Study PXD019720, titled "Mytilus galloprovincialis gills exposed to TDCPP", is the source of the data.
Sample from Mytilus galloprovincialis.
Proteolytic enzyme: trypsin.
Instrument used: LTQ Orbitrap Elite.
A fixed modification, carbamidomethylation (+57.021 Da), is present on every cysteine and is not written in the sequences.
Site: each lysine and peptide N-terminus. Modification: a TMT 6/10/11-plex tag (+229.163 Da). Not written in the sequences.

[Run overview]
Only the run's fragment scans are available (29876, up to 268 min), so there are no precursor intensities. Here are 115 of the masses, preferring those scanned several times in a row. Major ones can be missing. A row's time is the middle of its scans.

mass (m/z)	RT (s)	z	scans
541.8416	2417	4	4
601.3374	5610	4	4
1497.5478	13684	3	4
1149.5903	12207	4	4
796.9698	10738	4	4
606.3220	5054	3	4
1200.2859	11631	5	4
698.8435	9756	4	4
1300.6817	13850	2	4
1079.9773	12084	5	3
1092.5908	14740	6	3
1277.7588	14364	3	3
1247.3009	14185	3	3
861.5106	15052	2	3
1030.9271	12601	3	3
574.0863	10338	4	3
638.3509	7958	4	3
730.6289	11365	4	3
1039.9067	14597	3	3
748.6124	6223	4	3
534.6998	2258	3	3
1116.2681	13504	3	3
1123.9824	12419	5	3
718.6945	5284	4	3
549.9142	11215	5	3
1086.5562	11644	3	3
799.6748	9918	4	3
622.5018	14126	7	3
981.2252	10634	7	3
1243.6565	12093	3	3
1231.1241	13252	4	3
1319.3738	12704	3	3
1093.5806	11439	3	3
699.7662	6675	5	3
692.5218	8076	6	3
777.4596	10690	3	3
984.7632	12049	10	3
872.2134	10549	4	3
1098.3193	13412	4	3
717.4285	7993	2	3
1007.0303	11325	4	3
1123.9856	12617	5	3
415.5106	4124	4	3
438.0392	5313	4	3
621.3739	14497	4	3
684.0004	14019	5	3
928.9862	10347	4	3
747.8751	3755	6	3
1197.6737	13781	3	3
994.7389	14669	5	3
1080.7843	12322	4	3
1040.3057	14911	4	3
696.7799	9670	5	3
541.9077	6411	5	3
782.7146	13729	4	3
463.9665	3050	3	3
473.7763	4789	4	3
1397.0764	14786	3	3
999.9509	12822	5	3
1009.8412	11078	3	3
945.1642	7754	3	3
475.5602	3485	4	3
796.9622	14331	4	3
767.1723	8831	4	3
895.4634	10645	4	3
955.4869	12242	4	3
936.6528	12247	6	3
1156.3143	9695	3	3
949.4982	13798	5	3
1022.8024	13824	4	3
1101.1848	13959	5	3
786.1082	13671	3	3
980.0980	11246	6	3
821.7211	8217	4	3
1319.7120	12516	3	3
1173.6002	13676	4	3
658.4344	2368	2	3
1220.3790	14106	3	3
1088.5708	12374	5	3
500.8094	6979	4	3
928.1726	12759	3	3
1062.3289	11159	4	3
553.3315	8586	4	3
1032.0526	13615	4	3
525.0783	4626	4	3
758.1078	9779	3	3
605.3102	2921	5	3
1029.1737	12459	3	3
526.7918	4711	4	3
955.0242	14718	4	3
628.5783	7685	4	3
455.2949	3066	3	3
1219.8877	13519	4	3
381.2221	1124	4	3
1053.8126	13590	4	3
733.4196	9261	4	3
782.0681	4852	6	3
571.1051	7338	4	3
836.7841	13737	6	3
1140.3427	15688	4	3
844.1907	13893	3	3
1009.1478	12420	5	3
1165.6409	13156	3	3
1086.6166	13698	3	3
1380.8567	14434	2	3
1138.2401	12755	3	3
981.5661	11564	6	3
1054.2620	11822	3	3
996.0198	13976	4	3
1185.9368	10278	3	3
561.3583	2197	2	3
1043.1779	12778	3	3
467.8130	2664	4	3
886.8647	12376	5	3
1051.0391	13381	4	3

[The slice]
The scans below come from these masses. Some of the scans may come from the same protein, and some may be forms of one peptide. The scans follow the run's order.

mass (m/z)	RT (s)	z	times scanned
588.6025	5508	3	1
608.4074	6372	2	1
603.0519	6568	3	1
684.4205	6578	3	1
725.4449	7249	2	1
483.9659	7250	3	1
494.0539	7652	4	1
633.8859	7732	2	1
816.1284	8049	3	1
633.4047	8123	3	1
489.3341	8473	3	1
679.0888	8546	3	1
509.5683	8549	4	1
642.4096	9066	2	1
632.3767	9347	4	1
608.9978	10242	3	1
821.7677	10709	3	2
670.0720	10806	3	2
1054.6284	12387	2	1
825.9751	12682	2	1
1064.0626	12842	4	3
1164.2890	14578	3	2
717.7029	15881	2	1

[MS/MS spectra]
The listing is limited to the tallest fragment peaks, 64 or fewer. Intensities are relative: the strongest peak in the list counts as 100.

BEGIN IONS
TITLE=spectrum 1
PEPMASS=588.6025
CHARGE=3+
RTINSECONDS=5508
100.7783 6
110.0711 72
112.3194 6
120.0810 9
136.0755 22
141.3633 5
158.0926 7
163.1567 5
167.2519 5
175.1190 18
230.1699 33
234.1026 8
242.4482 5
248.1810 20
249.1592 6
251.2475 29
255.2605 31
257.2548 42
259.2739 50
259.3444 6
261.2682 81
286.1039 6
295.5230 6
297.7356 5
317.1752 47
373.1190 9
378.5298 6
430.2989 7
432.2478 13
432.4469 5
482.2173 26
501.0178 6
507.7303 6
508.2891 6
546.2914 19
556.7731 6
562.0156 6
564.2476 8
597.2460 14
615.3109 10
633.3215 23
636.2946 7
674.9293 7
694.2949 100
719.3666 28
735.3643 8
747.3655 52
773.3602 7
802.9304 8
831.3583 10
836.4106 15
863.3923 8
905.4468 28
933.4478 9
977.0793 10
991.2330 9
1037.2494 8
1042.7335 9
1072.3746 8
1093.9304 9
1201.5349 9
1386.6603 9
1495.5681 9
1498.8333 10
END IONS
ID: AMNSNWHPDCFR (99%)
Peak assignments:
m/z 175.1190: y1
m/z 482.2173: y3
m/z 597.2460: y4
m/z 694.2949: y5
m/z 831.3583: y6
m/z 432.2478: b2
m/z 546.2914: b3
m/z 633.3215: b4
m/z 747.3655: b5
m/z 933.4478: b6
m/z 158.0926: y1-NH3
m/z 615.3109: b4-H2O
m/z 719.3666: a5
m/z 905.4468: a6
m/z 373.1190: internal PDC
m/z 110.0711: imm H
m/z 120.0810: imm F
m/z 230.1699: cleaved tag

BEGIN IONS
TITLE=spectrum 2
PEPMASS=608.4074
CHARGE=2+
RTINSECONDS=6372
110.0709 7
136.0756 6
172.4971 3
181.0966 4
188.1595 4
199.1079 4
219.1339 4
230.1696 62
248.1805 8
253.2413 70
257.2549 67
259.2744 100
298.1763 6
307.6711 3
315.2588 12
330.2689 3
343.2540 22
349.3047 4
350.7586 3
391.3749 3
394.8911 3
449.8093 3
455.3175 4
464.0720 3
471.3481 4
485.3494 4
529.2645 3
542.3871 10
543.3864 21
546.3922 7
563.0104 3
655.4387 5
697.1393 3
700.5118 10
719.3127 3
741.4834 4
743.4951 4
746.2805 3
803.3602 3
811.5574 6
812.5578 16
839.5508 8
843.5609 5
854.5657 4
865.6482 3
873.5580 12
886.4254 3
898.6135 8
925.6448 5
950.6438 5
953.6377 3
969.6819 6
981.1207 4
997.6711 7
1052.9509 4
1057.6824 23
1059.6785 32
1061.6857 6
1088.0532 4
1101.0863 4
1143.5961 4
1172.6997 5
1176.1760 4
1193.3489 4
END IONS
ID: no confident match

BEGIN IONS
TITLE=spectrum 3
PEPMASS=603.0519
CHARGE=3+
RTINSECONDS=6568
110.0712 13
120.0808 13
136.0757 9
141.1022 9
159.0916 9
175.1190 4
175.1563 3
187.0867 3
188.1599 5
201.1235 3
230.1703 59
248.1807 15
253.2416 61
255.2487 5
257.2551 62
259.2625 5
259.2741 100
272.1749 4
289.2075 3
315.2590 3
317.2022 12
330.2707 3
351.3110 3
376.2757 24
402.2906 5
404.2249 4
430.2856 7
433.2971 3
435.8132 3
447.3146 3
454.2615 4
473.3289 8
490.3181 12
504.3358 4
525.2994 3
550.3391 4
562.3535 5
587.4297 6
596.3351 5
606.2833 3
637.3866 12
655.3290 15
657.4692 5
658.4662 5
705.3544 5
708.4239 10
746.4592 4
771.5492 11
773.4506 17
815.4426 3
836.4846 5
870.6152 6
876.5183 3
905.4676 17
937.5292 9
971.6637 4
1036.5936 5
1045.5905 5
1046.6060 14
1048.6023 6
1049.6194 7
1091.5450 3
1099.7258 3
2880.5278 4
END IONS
ID: KALVTQAFNK (99%)
Peak assignments:
m/z 376.2757: y1
m/z 490.3181: y2
m/z 637.3866: y3
m/z 708.4239: y4
m/z 836.4846: y5
m/z 937.5292: y6
m/z 1036.5936: y7
m/z 587.4297: b1
m/z 658.4662: b2
m/z 771.5492: b3
m/z 870.6152: b4
m/z 435.8132: b4 2+
m/z 971.6637: b5
m/z 1099.7258: b6
m/z 120.0808: imm F
m/z 230.1703: cleaved tag

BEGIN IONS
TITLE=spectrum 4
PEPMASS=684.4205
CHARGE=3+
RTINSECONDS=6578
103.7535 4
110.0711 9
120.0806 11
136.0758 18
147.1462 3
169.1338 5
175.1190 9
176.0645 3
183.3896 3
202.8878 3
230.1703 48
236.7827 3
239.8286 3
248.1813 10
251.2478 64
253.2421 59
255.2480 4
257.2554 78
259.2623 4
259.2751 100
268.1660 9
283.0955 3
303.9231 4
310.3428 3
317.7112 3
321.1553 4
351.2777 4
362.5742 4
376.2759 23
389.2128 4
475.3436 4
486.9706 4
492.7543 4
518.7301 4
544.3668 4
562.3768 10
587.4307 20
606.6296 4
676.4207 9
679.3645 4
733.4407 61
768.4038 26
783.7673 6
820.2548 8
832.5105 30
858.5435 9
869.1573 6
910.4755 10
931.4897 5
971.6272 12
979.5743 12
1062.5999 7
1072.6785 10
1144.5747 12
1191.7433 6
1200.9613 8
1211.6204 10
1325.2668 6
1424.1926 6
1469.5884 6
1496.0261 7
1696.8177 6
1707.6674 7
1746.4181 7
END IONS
ID: KPSSLTFVGNSVK (99%)
Peak assignments:
m/z 376.2759: y1
m/z 475.3436: y2
m/z 562.3768: y3
m/z 676.4207: y4
m/z 733.4407: y5
m/z 832.5105: y6
m/z 979.5743: y7
m/z 587.4307: b1
m/z 858.5435: b4
m/z 971.6272: b5
m/z 1072.6785: b6
m/z 544.3668: y3-H2O
m/z 120.0806: imm F
m/z 230.1703: cleaved tag

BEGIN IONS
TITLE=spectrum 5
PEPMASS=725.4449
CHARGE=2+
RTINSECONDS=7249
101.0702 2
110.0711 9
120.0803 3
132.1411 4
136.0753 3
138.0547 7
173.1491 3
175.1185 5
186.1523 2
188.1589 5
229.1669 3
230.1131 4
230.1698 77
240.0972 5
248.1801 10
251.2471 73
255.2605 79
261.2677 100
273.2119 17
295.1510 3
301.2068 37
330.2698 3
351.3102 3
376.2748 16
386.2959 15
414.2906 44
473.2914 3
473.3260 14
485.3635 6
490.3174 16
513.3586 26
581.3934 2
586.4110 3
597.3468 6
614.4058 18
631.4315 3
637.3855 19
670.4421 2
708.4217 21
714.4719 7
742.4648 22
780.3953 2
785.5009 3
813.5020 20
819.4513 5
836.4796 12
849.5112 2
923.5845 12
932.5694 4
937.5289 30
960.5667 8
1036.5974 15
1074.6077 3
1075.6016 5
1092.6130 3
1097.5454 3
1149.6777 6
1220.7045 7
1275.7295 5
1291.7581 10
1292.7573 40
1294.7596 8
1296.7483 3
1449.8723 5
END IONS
Compared with scan 3, this peptide measures about 357.26 Da lighter. The peaks in common include that scan's y1, y2, y3, y4, y5, y6 and y7. Moved by the same mass: scan 3's b2 to 301.2068 (b1 here), b3 to 414.2906 (b2 here), b4 to 513.3586 (b3 here), b5 to 614.4058 (b4 here), b6 to 742.4648 (b5 here).
ID: ALVTQAFNK (99%)
Peak assignments:
m/z 376.2748: y1
m/z 490.3174: y2
m/z 637.3855: y3
m/z 708.4217: y4
m/z 836.4796: y5
m/z 937.5289: y6
m/z 1036.5974: y7
m/z 1149.6777: y8
m/z 301.2068: b1
m/z 414.2906: b2
m/z 513.3586: b3
m/z 614.4058: b4
m/z 742.4648: b5
m/z 813.5020: b6
m/z 960.5667: b7
m/z 1074.6077: b8
m/z 473.2914: y2-NH3
m/z 819.4513: y5-NH3
m/z 273.2119: a1
m/z 386.2959: a2
m/z 485.3635: a3
m/z 586.4110: a4
m/z 714.4719: a5
m/z 785.5009: a6
m/z 932.5694: a7
m/z 1449.8723: prec
m/z 101.0702: imm Q
m/z 120.0803: imm F
m/z 230.1698: cleaved tag

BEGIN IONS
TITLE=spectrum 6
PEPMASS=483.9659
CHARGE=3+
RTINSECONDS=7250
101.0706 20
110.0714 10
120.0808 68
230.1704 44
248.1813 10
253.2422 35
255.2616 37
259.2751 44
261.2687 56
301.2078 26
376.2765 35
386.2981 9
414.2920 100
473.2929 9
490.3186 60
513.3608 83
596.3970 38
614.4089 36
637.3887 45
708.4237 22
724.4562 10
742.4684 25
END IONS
Same neutral mass as scan 5, at another charge and at about the same time. Shared peaks include scan 5's b2, b3, b4, b5, y1, y2, y3 and y4.
ID: ALVTQAFNK (99%)
Peak assignments:
m/z 376.2765: y1
m/z 490.3186: y2
m/z 637.3887: y3
m/z 708.4237: y4
m/z 301.2078: b1
m/z 414.2920: b2
m/z 513.3608: b3
m/z 614.4089: b4
m/z 742.4684: b5
m/z 473.2929: y2-NH3
m/z 596.3970: b4-H2O
m/z 724.4562: b5-H2O
m/z 386.2981: a2
m/z 101.0706: imm Q
m/z 120.0808: imm F
m/z 230.1704: cleaved tag

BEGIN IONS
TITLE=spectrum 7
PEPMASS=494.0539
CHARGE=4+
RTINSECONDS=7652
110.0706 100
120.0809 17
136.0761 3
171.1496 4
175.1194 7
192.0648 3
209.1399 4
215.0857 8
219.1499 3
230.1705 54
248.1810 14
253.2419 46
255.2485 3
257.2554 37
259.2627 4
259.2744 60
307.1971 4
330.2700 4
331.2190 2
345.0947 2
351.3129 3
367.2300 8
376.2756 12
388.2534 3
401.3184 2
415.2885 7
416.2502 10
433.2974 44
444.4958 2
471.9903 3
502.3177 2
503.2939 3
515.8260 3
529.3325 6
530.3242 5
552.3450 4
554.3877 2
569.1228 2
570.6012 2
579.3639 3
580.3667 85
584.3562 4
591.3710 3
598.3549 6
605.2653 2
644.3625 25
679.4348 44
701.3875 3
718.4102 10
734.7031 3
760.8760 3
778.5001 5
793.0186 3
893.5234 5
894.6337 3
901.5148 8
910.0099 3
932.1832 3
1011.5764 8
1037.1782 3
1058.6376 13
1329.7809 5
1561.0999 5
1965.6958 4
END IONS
ID: WLDGKHVVFGK (99%)
Peak assignments:
m/z 376.2756: y1
m/z 433.2974: y2
m/z 580.3667: y3
m/z 679.4348: y4
m/z 778.5001: y5
m/z 416.2502: b1
m/z 529.3325: b2
m/z 644.3625: b3
m/z 701.3875: b4
m/z 1058.6376: b5
m/z 598.3549: b6 2+
m/z 415.2885: y2-H2O
m/z 388.2534: a1
m/z 552.3450: internal GKH
m/z 110.0706: imm H
m/z 120.0809: imm F
m/z 230.1705: cleaved tag

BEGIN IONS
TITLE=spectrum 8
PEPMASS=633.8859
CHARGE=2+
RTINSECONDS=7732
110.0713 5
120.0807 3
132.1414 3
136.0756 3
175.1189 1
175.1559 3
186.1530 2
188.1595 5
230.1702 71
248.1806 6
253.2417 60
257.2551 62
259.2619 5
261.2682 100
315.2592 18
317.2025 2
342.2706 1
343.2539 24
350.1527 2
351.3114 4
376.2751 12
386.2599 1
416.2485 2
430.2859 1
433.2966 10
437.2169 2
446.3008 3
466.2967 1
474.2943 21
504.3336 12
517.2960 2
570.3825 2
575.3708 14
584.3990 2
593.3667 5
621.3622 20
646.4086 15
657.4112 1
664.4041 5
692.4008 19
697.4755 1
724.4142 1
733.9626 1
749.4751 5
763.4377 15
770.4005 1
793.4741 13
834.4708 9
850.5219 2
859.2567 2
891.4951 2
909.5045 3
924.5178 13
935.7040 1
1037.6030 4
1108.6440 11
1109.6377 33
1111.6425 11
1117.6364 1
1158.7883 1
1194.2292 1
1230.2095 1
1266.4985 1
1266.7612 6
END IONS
ID: LMFAAAGK (99%)
Peak assignments:
m/z 376.2751: y1
m/z 433.2966: y2
m/z 504.3336: y3
m/z 575.3708: y4
m/z 646.4086: y5
m/z 793.4741: y6
m/z 924.5178: y7
m/z 343.2539: b1
m/z 474.2943: b2
m/z 621.3622: b3
m/z 692.4008: b4
m/z 763.4377: b5
m/z 834.4708: b6
m/z 891.4951: b7
m/z 315.2592: a1
m/z 446.3008: a2
m/z 593.3667: a3
m/z 664.4041: a4
m/z 1266.7612: prec
m/z 350.1527: internal MFA
m/z 120.0807: imm F
m/z 230.1702: cleaved tag

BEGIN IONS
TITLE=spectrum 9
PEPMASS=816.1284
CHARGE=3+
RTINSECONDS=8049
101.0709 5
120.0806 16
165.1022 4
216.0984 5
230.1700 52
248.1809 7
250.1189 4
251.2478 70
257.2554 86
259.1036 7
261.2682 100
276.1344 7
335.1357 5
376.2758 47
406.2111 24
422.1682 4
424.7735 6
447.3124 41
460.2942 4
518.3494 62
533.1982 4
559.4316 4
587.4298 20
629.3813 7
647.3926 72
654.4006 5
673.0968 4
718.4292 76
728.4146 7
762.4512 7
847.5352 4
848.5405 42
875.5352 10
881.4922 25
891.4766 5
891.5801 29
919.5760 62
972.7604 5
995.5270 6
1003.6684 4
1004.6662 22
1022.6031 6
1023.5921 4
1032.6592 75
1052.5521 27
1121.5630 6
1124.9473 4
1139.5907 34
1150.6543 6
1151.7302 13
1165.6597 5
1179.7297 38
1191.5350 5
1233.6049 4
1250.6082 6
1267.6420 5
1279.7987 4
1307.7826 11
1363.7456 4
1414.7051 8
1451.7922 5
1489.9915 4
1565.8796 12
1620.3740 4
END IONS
ID: KFNALFQSGNYAEAAK (99%)
Peak assignments:
m/z 376.2758: y1
m/z 447.3124: y2
m/z 518.3494: y3
m/z 647.3926: y4
m/z 718.4292: y5
m/z 881.4922: y6
m/z 995.5270: y7
m/z 1052.5521: y8
m/z 1139.5907: y9
m/z 1267.6420: y10
m/z 1414.7051: y11
m/z 587.4298: b1
m/z 848.5405: b3
m/z 424.7735: b3 2+
m/z 919.5760: b4
m/z 460.2942: b4 2+
m/z 1032.6592: b5
m/z 1179.7297: b6
m/z 1307.7826: b7
m/z 654.4006: b7 2+
m/z 1565.8796: b10
m/z 629.3813: y4-H2O
m/z 1250.6082: y10-NH3
m/z 559.4316: a1
m/z 891.5801: a4
m/z 1004.6662: a5
m/z 1151.7302: a6
m/z 1279.7987: a7
m/z 216.0984: internal QS
m/z 259.1036: internal SGN
m/z 276.1344: internal FQ
m/z 335.1357: internal GNY
m/z 422.1682: internal SGNY
m/z 101.0709: imm Q
m/z 120.0806: imm F
m/z 230.1700: cleaved tag

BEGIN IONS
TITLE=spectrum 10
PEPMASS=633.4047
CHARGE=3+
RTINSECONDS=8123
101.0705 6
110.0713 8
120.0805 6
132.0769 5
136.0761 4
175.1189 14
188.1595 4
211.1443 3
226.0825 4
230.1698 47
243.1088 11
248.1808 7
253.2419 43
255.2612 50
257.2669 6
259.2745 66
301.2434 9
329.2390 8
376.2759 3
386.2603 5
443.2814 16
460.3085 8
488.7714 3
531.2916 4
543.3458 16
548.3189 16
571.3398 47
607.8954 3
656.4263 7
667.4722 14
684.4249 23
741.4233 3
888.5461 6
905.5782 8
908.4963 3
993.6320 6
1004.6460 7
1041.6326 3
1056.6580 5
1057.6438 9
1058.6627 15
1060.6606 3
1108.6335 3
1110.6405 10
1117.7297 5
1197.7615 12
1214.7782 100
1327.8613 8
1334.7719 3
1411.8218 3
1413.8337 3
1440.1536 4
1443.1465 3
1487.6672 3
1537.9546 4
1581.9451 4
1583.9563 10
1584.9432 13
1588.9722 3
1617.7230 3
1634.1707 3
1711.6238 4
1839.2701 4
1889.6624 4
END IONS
ID: VNQIPLVKPYLR (99%)
Peak assignments:
m/z 175.1189: y1
m/z 548.3189: y4
m/z 905.5782: y5
m/z 1004.6460: y6
m/z 1117.7297: y7
m/z 1214.7782: y8
m/z 607.8954: y8 2+
m/z 1327.8613: y9
m/z 329.2390: b1
m/z 443.2814: b2
m/z 571.3398: b3
m/z 684.4249: b4
m/z 993.6320: b7
m/z 531.2916: y4-NH3
m/z 888.5461: y5-NH3
m/z 1197.7615: y8-NH3
m/z 301.2434: a1
m/z 543.3458: a3
m/z 656.4263: a4
m/z 211.1443: internal IP
m/z 243.1088: internal NQ
m/z 667.4722: internal PLVK
m/z 101.0705: imm Q
m/z 136.0761: imm Y
m/z 230.1698: cleaved tag

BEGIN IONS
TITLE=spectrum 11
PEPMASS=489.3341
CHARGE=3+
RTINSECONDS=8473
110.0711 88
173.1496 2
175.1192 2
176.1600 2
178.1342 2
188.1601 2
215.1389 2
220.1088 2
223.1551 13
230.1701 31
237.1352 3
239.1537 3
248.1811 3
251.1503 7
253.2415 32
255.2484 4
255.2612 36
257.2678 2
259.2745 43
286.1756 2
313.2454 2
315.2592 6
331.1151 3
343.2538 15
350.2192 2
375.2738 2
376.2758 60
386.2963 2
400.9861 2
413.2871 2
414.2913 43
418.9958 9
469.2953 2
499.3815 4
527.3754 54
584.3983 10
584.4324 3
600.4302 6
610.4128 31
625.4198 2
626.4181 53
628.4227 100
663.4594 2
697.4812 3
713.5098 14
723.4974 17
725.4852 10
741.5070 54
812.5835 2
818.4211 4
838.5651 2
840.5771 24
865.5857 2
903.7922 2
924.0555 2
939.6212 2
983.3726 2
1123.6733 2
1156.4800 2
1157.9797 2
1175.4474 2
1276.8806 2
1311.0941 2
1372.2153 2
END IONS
ID: LAITLVHLK (99%)
Peak assignments:
m/z 376.2758: y1
m/z 626.4181: y3
m/z 725.4852: y4
m/z 838.5651: y5
m/z 939.6212: y6
m/z 343.2538: b1
m/z 414.2913: b2
m/z 527.3754: b3
m/z 628.4227: b4
m/z 741.5070: b5
m/z 840.5771: b6
m/z 610.4128: b4-H2O
m/z 723.4974: b5-H2O
m/z 315.2592: a1
m/z 386.2963: a2
m/z 499.3815: a3
m/z 600.4302: a4
m/z 713.5098: a5
m/z 812.5835: a6
m/z 215.1389: internal IT
m/z 223.1551: internal HL-CO
m/z 237.1352: internal VH
m/z 251.1503: internal HL
m/z 286.1756: internal AIT
m/z 350.2192: internal LVH
m/z 110.0711: imm H
m/z 230.1701: cleaved tag

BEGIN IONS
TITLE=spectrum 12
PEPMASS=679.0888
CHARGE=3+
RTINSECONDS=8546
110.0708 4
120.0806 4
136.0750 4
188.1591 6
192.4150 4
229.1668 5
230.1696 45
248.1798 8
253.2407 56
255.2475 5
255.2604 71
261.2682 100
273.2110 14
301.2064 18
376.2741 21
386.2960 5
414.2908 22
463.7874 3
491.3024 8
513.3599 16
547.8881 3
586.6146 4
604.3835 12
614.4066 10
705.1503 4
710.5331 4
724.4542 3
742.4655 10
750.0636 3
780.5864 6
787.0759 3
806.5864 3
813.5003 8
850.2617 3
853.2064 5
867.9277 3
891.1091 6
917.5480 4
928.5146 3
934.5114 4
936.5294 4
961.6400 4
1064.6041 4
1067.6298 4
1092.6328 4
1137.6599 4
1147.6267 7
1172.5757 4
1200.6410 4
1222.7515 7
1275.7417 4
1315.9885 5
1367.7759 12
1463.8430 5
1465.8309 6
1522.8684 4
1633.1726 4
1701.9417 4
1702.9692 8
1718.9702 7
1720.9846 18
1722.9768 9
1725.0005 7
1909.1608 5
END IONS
Compared with scan 6, this peptide measures about 585.37 Da heavier. Recurring here: that scan's b1, b2, b3, b4, b5 and y1. Shifted by that mass: that scan's y3 to 1222.7515 (y6 here).
ID: ALVTQAFNKLDK (99%)
Peak assignments:
m/z 376.2741: y1
m/z 491.3024: y2
m/z 604.3835: y3
m/z 961.6400: y4
m/z 1222.7515: y6
m/z 301.2064: b1
m/z 414.2908: b2
m/z 513.3599: b3
m/z 614.4066: b4
m/z 742.4655: b5
m/z 813.5003: b6
m/z 724.4542: b5-H2O
m/z 273.2110: a1
m/z 386.2960: a2
m/z 120.0806: imm F
m/z 230.1696: cleaved tag

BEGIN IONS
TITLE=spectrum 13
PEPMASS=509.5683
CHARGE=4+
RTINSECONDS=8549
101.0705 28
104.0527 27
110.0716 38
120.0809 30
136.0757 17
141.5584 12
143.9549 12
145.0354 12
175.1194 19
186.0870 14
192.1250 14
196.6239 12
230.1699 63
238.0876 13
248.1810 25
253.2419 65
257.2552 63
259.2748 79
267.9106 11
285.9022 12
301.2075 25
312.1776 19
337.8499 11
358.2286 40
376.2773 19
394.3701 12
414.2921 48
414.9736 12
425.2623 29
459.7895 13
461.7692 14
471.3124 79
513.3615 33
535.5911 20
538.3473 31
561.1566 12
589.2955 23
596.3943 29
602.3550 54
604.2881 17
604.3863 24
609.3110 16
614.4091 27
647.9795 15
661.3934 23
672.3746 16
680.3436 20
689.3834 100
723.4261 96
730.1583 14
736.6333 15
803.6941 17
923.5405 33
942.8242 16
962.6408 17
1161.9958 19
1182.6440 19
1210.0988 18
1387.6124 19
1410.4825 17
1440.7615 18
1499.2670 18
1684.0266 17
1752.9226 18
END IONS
Same neutral mass as scan 12, in a different charge state and at about the same time. Recurring here: that scan's b1, b2, b3, b4, y1 and y3.
ID: ALVTQAFNKLDK (99%)
Peak assignments:
m/z 376.2773: y1
m/z 604.3863: y3
m/z 538.3473: y5 2+
m/z 301.2075: b1
m/z 414.2921: b2
m/z 513.3615: b3
m/z 614.4091: b4
m/z 596.3943: b4-H2O
m/z 101.0705: imm Q
m/z 120.0809: imm F
m/z 230.1699: cleaved tag

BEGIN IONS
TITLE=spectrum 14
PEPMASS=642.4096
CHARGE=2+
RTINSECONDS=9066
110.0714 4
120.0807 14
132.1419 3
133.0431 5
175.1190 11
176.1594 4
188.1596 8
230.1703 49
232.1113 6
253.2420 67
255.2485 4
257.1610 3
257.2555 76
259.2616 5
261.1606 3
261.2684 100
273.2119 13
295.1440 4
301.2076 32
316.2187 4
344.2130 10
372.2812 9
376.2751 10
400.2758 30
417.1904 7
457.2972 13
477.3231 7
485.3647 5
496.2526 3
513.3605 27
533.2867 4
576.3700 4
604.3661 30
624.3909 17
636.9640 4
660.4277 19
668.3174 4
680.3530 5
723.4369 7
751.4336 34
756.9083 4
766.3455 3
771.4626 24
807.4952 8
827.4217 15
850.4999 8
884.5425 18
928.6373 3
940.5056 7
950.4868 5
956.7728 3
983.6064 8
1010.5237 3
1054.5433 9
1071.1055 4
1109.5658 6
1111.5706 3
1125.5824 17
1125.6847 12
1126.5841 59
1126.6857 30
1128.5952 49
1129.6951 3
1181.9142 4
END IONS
ID: AVIFFTK (99%)
Peak assignments:
m/z 376.2751: y1
m/z 477.3231: y2
m/z 624.3909: y3
m/z 771.4626: y4
m/z 884.5425: y5
m/z 983.6064: y6
m/z 301.2076: b1
m/z 400.2758: b2
m/z 513.3605: b3
m/z 660.4277: b4
m/z 807.4952: b5
m/z 273.2119: a1
m/z 372.2812: a2
m/z 485.3647: a3
m/z 120.0807: imm F
m/z 230.1703: cleaved tag
Likely interfering peptide: NIFFVCVR [z=2] - y1 175.1190, b2 457.2972, y4 533.2867, b3 604.3661, y5 680.3530, b4 751.4336, y6 827.4217, b5 850.4999, y7 940.5056

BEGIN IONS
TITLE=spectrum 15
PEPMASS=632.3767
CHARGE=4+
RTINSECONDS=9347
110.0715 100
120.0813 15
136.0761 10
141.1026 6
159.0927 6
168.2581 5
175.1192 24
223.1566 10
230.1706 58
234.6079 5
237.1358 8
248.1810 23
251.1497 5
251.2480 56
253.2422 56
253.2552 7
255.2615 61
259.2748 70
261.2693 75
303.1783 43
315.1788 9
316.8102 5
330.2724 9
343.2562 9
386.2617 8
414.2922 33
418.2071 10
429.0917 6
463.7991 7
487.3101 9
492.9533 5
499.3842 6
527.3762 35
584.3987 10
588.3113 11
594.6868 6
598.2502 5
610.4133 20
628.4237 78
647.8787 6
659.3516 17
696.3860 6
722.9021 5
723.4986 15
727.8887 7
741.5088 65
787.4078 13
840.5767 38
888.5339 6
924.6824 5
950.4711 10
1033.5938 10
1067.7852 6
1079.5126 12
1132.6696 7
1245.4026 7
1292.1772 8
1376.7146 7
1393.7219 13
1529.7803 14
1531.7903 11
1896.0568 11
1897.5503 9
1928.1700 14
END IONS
Against scan 11, the neutral mass is about 1060.50 Da heavier. Recurring here: that scan's b1, b2, b3, b4, b5 and b6.
ID: LAITLVHLKEYQAAVDGAR (99%)
Peak assignments:
m/z 175.1192: y1
m/z 303.1783: y3
m/z 418.2071: y4
m/z 588.3113: y6
m/z 659.3516: y7
m/z 787.4078: y8
m/z 950.4711: y9
m/z 1079.5126: y10
m/z 343.2562: b1
m/z 414.2922: b2
m/z 527.3762: b3
m/z 628.4237: b4
m/z 741.5088: b5
m/z 840.5767: b6
m/z 610.4133: b4-H2O
m/z 723.4986: b5-H2O
m/z 499.3842: a3
m/z 223.1566: internal HL-CO
m/z 237.1358: internal VH
m/z 251.1497: internal HL
m/z 487.3101: internal KE
m/z 110.0715: imm H
m/z 136.0761: imm Y
m/z 230.1706: cleaved tag

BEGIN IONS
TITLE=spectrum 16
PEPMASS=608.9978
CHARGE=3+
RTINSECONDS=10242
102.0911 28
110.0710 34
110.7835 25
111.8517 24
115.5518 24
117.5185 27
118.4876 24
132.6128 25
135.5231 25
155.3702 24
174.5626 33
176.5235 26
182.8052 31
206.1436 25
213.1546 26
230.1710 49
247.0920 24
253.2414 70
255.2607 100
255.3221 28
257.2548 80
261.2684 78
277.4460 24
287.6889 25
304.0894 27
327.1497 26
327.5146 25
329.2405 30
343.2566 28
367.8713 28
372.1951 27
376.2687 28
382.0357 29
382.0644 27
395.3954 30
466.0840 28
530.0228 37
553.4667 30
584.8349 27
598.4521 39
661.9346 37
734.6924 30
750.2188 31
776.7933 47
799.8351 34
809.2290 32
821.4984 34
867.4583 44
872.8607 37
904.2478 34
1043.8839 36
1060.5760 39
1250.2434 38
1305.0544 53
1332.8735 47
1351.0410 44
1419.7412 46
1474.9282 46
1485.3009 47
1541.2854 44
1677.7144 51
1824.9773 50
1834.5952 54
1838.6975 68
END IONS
ID: no reliable match

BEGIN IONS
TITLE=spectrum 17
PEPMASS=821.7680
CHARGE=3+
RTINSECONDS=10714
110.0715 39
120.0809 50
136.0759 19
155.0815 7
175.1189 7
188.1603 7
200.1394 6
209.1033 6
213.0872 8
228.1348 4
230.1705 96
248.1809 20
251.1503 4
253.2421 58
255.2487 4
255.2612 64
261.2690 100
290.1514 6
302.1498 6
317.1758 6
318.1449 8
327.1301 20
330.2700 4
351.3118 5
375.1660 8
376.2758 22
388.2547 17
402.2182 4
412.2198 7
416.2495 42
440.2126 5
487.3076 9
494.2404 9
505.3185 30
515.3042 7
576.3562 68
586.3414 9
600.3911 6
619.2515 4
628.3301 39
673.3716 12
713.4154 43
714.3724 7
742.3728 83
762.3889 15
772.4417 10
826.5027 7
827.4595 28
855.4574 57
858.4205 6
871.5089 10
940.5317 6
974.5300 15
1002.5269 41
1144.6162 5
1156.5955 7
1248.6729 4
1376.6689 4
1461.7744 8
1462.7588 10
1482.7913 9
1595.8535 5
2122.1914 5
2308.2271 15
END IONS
ID: WPDNIFPGYGFNLHAEK (99%)
Peak assignments:
m/z 376.2758: y1
m/z 505.3185: y2
m/z 576.3562: y3
m/z 713.4154: y4
m/z 826.5027: y5
m/z 1461.7744: y11
m/z 416.2495: b1
m/z 628.3301: b3
m/z 742.3728: b4
m/z 855.4574: b5
m/z 1002.5269: b6
m/z 1156.5955: b8
m/z 487.3076: y2-H2O
m/z 388.2547: a1
m/z 827.4595: a5
m/z 974.5300: a6
m/z 155.0815: internal PG
m/z 200.1394: internal NI-CO
m/z 209.1033: internal HA
m/z 213.0872: internal PD
m/z 228.1348: internal NI
m/z 251.1503: internal LH
m/z 302.1498: internal FPG
m/z 318.1449: internal PGY
m/z 327.1301: internal PDN
m/z 375.1660: internal PGYG
m/z 440.2126: internal PDNI
m/z 110.0715: imm H
m/z 120.0809: imm F
m/z 136.0759: imm Y
m/z 230.1705: cleaved tag

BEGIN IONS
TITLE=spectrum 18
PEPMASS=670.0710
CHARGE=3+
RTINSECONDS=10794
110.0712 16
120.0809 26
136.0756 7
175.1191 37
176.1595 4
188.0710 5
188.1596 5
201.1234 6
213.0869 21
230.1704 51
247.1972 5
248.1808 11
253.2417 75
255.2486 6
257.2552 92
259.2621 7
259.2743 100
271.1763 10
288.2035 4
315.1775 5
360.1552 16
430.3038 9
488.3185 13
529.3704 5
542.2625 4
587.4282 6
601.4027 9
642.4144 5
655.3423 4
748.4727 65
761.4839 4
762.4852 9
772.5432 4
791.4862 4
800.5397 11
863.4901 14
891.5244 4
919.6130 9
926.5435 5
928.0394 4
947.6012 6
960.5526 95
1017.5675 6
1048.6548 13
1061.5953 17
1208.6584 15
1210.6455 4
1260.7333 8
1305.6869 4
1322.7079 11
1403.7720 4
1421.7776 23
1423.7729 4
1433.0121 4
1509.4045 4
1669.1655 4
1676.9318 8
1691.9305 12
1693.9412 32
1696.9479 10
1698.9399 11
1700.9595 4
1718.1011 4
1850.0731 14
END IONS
ID: KVNFTPDFISLLR (99%)
Peak assignments:
m/z 175.1191: y1
m/z 288.2035: y2
m/z 488.3185: y4
m/z 601.4027: y5
m/z 748.4727: y6
m/z 863.4901: y7
m/z 960.5526: y8
m/z 1061.5953: y9
m/z 1208.6584: y10
m/z 1322.7079: y11
m/z 1421.7776: y12
m/z 587.4282: b1
m/z 800.5397: b3
m/z 947.6012: b4
m/z 1048.6548: b5
m/z 1260.7333: b7
m/z 271.1763: y2-NH3
m/z 1305.6869: y11-NH3
m/z 1403.7720: y12-H2O
m/z 772.5432: a3
m/z 919.6130: a4
m/z 360.1552: internal PDF
m/z 120.0809: imm F
m/z 230.1704: cleaved tag

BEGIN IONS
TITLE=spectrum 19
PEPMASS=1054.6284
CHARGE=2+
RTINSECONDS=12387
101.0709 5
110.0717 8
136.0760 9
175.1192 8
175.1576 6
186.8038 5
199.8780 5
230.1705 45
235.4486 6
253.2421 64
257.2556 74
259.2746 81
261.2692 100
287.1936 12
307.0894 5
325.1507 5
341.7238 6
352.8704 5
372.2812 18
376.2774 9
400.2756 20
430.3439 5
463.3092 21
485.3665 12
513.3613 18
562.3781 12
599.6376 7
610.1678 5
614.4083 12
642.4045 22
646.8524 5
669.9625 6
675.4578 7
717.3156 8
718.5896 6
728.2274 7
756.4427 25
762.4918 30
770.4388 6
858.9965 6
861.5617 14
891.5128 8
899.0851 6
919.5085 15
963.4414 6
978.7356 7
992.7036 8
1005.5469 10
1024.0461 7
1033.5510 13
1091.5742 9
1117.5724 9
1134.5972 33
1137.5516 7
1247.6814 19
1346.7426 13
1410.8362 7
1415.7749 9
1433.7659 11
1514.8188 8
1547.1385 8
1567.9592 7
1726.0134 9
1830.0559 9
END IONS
ID: GLLENYNTIVSLVSK (90%)
Peak assignments:
m/z 376.2774: y1
m/z 463.3092: y2
m/z 562.3781: y3
m/z 675.4578: y4
m/z 762.4918: y5
m/z 861.5617: y6
m/z 287.1936: b1
m/z 400.2756: b2
m/z 513.3613: b3
m/z 642.4045: b4
m/z 756.4427: b5
m/z 919.5085: b6
m/z 1033.5510: b7
m/z 1134.5972: b8
m/z 1247.6814: b9
m/z 1346.7426: b10
m/z 1433.7659: b11
m/z 1117.5724: b8-NH3
m/z 1415.7749: b11-H2O
m/z 372.2812: a2
m/z 485.3665: a3
m/z 614.4083: a4
m/z 891.5128: a6
m/z 136.0760: imm Y
m/z 230.1705: cleaved tag

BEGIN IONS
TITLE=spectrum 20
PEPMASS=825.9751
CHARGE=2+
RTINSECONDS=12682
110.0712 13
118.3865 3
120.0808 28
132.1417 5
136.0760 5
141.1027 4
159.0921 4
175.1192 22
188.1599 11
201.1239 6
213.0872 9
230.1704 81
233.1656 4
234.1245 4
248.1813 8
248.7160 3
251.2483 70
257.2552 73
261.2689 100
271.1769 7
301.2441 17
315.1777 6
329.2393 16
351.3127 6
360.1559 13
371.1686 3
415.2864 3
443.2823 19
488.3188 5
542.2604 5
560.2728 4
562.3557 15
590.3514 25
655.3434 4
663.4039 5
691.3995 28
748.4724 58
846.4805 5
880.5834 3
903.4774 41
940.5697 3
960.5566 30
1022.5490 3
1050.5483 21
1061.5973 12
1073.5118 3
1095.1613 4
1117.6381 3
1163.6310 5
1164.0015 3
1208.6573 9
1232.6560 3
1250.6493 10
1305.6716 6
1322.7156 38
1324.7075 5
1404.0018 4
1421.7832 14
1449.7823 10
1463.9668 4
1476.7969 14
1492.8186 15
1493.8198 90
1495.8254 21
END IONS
Compared with scan 18, the neutral mass is about 357.26 Da lighter. The peaks in common include scan 18's y1, y4, y6, y8, y9 and y11. Moved by the same mass: scan 18's b3 to 443.2823 (b2 here), b4 to 590.3514 (b3 here), b5 to 691.3995 (b4 here), b7 to 903.4774 (b6 here).
ID: VNFTPDFISLLR (99%)
Peak assignments:
m/z 175.1192: y1
m/z 488.3188: y4
m/z 748.4724: y6
m/z 960.5566: y8
m/z 1061.5973: y9
m/z 1322.7156: y11
m/z 329.2393: b1
m/z 443.2823: b2
m/z 590.3514: b3
m/z 691.3995: b4
m/z 903.4774: b6
m/z 1050.5483: b7
m/z 1163.6310: b8
m/z 271.1769: y2-NH3
m/z 846.4805: y7-NH3
m/z 1232.6560: b9-H2O
m/z 301.2441: a1
m/z 415.2864: a2
m/z 562.3557: a3
m/z 663.4039: a4
m/z 1022.5490: a7
m/z 360.1559: internal PDF
m/z 560.2728: internal PDFIS
m/z 120.0808: imm F
m/z 230.1704: cleaved tag

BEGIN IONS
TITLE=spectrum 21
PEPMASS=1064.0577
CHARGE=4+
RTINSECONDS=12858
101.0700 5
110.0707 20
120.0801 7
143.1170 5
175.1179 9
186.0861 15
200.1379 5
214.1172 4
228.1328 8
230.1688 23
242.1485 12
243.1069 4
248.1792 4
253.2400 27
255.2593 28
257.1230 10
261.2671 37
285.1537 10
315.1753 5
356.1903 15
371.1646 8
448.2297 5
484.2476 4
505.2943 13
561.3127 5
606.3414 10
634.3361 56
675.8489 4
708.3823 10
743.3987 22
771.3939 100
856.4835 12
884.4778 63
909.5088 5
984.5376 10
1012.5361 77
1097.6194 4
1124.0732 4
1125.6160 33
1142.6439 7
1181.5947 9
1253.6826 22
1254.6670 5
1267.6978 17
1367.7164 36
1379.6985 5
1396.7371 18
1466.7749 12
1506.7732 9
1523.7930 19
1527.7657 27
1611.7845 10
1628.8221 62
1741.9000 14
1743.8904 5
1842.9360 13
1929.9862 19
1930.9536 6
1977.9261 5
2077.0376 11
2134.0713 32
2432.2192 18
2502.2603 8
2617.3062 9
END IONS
ID: FQEHLQLQNVGINAANIGFSTLTMESDKFICIR (99%)
Peak assignments:
m/z 175.1179: y1
m/z 448.2297: y3
m/z 561.3127: y4
m/z 708.3823: y5
m/z 1267.6978: y8
m/z 1396.7371: y9
m/z 1527.7657: y10
m/z 1628.8221: y11
m/z 1741.9000: y12
m/z 1842.9360: y13
m/z 1929.9862: y14
m/z 2077.0376: y15
m/z 2134.0713: y16
m/z 1124.0732: y17 2+
m/z 2432.2192: y19
m/z 2617.3062: y21
m/z 505.2943: b2
m/z 634.3361: b3
m/z 771.3939: b4
m/z 884.4778: b5
m/z 1012.5361: b6
m/z 1125.6160: b7
m/z 1253.6826: b8
m/z 1367.7164: b9
m/z 1466.7749: b10
m/z 1523.7930: b11
m/z 1379.6985: y9-NH3
m/z 1611.7845: y11-NH3
m/z 675.8489: b9-NH3 2+
m/z 1506.7732: b11-NH3
m/z 606.3414: a3
m/z 743.3987: a4
m/z 856.4835: a5
m/z 984.5376: a6
m/z 1097.6194: a7
m/z 186.0861: internal NA
m/z 200.1379: internal IN-CO
m/z 214.1172: internal NV
m/z 228.1328: internal IN
m/z 242.1485: internal LQ
m/z 243.1069: internal QN
m/z 257.1230: internal NAA
m/z 285.1537: internal GIN
m/z 356.1903: internal LQN
m/z 371.1646: internal NAAN
m/z 484.2476: internal QLQN
m/z 101.0700: imm Q
m/z 110.0707: imm H
m/z 120.0801: imm F
m/z 230.1688: cleaved tag

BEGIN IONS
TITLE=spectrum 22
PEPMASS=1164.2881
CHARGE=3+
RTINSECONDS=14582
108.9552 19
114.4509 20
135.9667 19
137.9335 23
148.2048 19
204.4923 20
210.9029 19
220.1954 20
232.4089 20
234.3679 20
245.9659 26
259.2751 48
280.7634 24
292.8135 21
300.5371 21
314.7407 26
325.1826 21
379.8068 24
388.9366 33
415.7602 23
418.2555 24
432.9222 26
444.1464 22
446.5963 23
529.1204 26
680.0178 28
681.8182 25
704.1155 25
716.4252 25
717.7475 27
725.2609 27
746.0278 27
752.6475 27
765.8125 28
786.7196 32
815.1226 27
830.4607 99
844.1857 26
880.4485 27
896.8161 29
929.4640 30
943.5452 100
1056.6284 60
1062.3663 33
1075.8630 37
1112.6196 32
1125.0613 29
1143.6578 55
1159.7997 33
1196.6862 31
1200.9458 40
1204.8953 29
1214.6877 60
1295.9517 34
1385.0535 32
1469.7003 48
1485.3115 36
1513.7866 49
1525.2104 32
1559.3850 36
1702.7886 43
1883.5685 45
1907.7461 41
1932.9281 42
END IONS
ID: LLEMNLLSAPQVADAILGNQMFTHYDK (90%)
Peak assignments:
m/z 1469.7003: y10
m/z 716.4252: b4
m/z 830.4607: b5
m/z 943.5452: b6
m/z 1056.6284: b7
m/z 1143.6578: b8
m/z 1214.6877: b9
m/z 1196.6862: b9-H2O

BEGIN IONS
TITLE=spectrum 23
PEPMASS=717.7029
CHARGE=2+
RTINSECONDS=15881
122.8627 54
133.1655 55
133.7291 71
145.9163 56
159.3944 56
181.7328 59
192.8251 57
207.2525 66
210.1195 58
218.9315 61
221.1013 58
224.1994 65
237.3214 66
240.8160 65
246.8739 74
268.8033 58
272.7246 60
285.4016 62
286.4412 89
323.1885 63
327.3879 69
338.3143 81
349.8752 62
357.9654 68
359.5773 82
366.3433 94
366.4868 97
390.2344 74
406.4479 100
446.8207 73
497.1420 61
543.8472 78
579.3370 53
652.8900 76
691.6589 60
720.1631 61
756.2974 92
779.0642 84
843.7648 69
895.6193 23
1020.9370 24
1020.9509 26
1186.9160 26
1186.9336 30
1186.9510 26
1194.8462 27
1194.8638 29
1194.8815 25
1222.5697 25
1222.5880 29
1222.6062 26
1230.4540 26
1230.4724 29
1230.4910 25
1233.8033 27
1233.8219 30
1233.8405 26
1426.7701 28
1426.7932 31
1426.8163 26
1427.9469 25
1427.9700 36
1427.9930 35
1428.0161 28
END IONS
ID: no confident match

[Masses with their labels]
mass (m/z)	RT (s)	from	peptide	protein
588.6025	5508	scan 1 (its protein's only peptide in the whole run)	AMNSNWHPDCFR	LIM zinc-binding domain-containing protein (A0A8B6G4R5) (rests on one peptide)
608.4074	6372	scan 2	unknown	-
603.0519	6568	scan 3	KALVTQAFNK	EF-hand domain-containing protein (A0A3R5Q145)
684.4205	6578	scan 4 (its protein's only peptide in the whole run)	KPSSLTFVGNSVK	Lipase maturation factor (A0A8B6HSL3) (rests on one peptide)
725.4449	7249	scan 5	ALVTQAFNK	EF-hand domain-containing protein (A0A3R5Q145)
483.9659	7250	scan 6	ALVTQAFNK	EF-hand domain-containing protein (A0A3R5Q145)
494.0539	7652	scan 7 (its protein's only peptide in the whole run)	WLDGKHVVFGK	Peptidyl-prolyl cis-trans isomerase (A0A8B6FTW5) (rests on one peptide)
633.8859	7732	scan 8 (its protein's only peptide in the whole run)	LMFAAAGK	Prostaglandin-H2 D-isomerase / glutathione transferase (A0A8B6HD59) (rests on one peptide)
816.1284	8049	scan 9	KFNALFQSGNYAEAAK	Clathrin heavy chain (A0A8B6GYC9)
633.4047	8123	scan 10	VNQIPLVKPYLR	Clathrin heavy chain (A0A8B6GYC9)
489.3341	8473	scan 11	LAITLVHLK	Clathrin heavy chain (A0A8B6GYC9)
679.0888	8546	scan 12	ALVTQAFNKLDK	EF-hand domain-containing protein (A0A3R5Q145)
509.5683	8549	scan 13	ALVTQAFNKLDK	EF-hand domain-containing protein (A0A3R5Q145)
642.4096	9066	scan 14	AVIFFTK	Clathrin heavy chain (A0A8B6GYC9)
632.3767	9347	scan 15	LAITLVHLKEYQAAVDGAR	Clathrin heavy chain (A0A8B6GYC9)
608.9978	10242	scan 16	unknown	-
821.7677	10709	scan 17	WPDNIFPGYGFNLHAEK	Na(+)/H(+) exchange regulatory cofactor NHE-RF1 (A0A8B6EU84)
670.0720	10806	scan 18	KVNFTPDFISLLR	Clathrin heavy chain (A0A8B6GYC9)
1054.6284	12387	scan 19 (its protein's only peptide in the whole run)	GLLENYNTIVSLVSK	Dynactin 3 (A0A8B6HTG9) (rests on one peptide)
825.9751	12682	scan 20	VNFTPDFISLLR	Clathrin heavy chain (A0A8B6GYC9)
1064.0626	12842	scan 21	FQEHLQLQNVGINAANIGFSTLTMESDKFICIR	Clathrin heavy chain (A0A8B6GYC9)
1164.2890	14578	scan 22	LLEMNLLSAPQVADAILGNQMFTHYDK	Clathrin heavy chain (A0A8B6GYC9)
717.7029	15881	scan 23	unknown	-

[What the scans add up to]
- Scans 3, 5, 6, 12 and 13: 3 peptides of EF-hand domain-containing protein (AM593_08310, A0A3R5Q145). These scans cover residues 113-125 of its 181 residues.
- Scans 9, 10, 11, 14, 15, 18, 20, 21 and 22: 9 peptides of Clathrin heavy chain (MGAL_10B026917, A0A8B6GYC9). These scans cover residues 9-41, 373-388, 513-525, 590-616, 1233-1251 and 1441-1459 of its 1681 residues.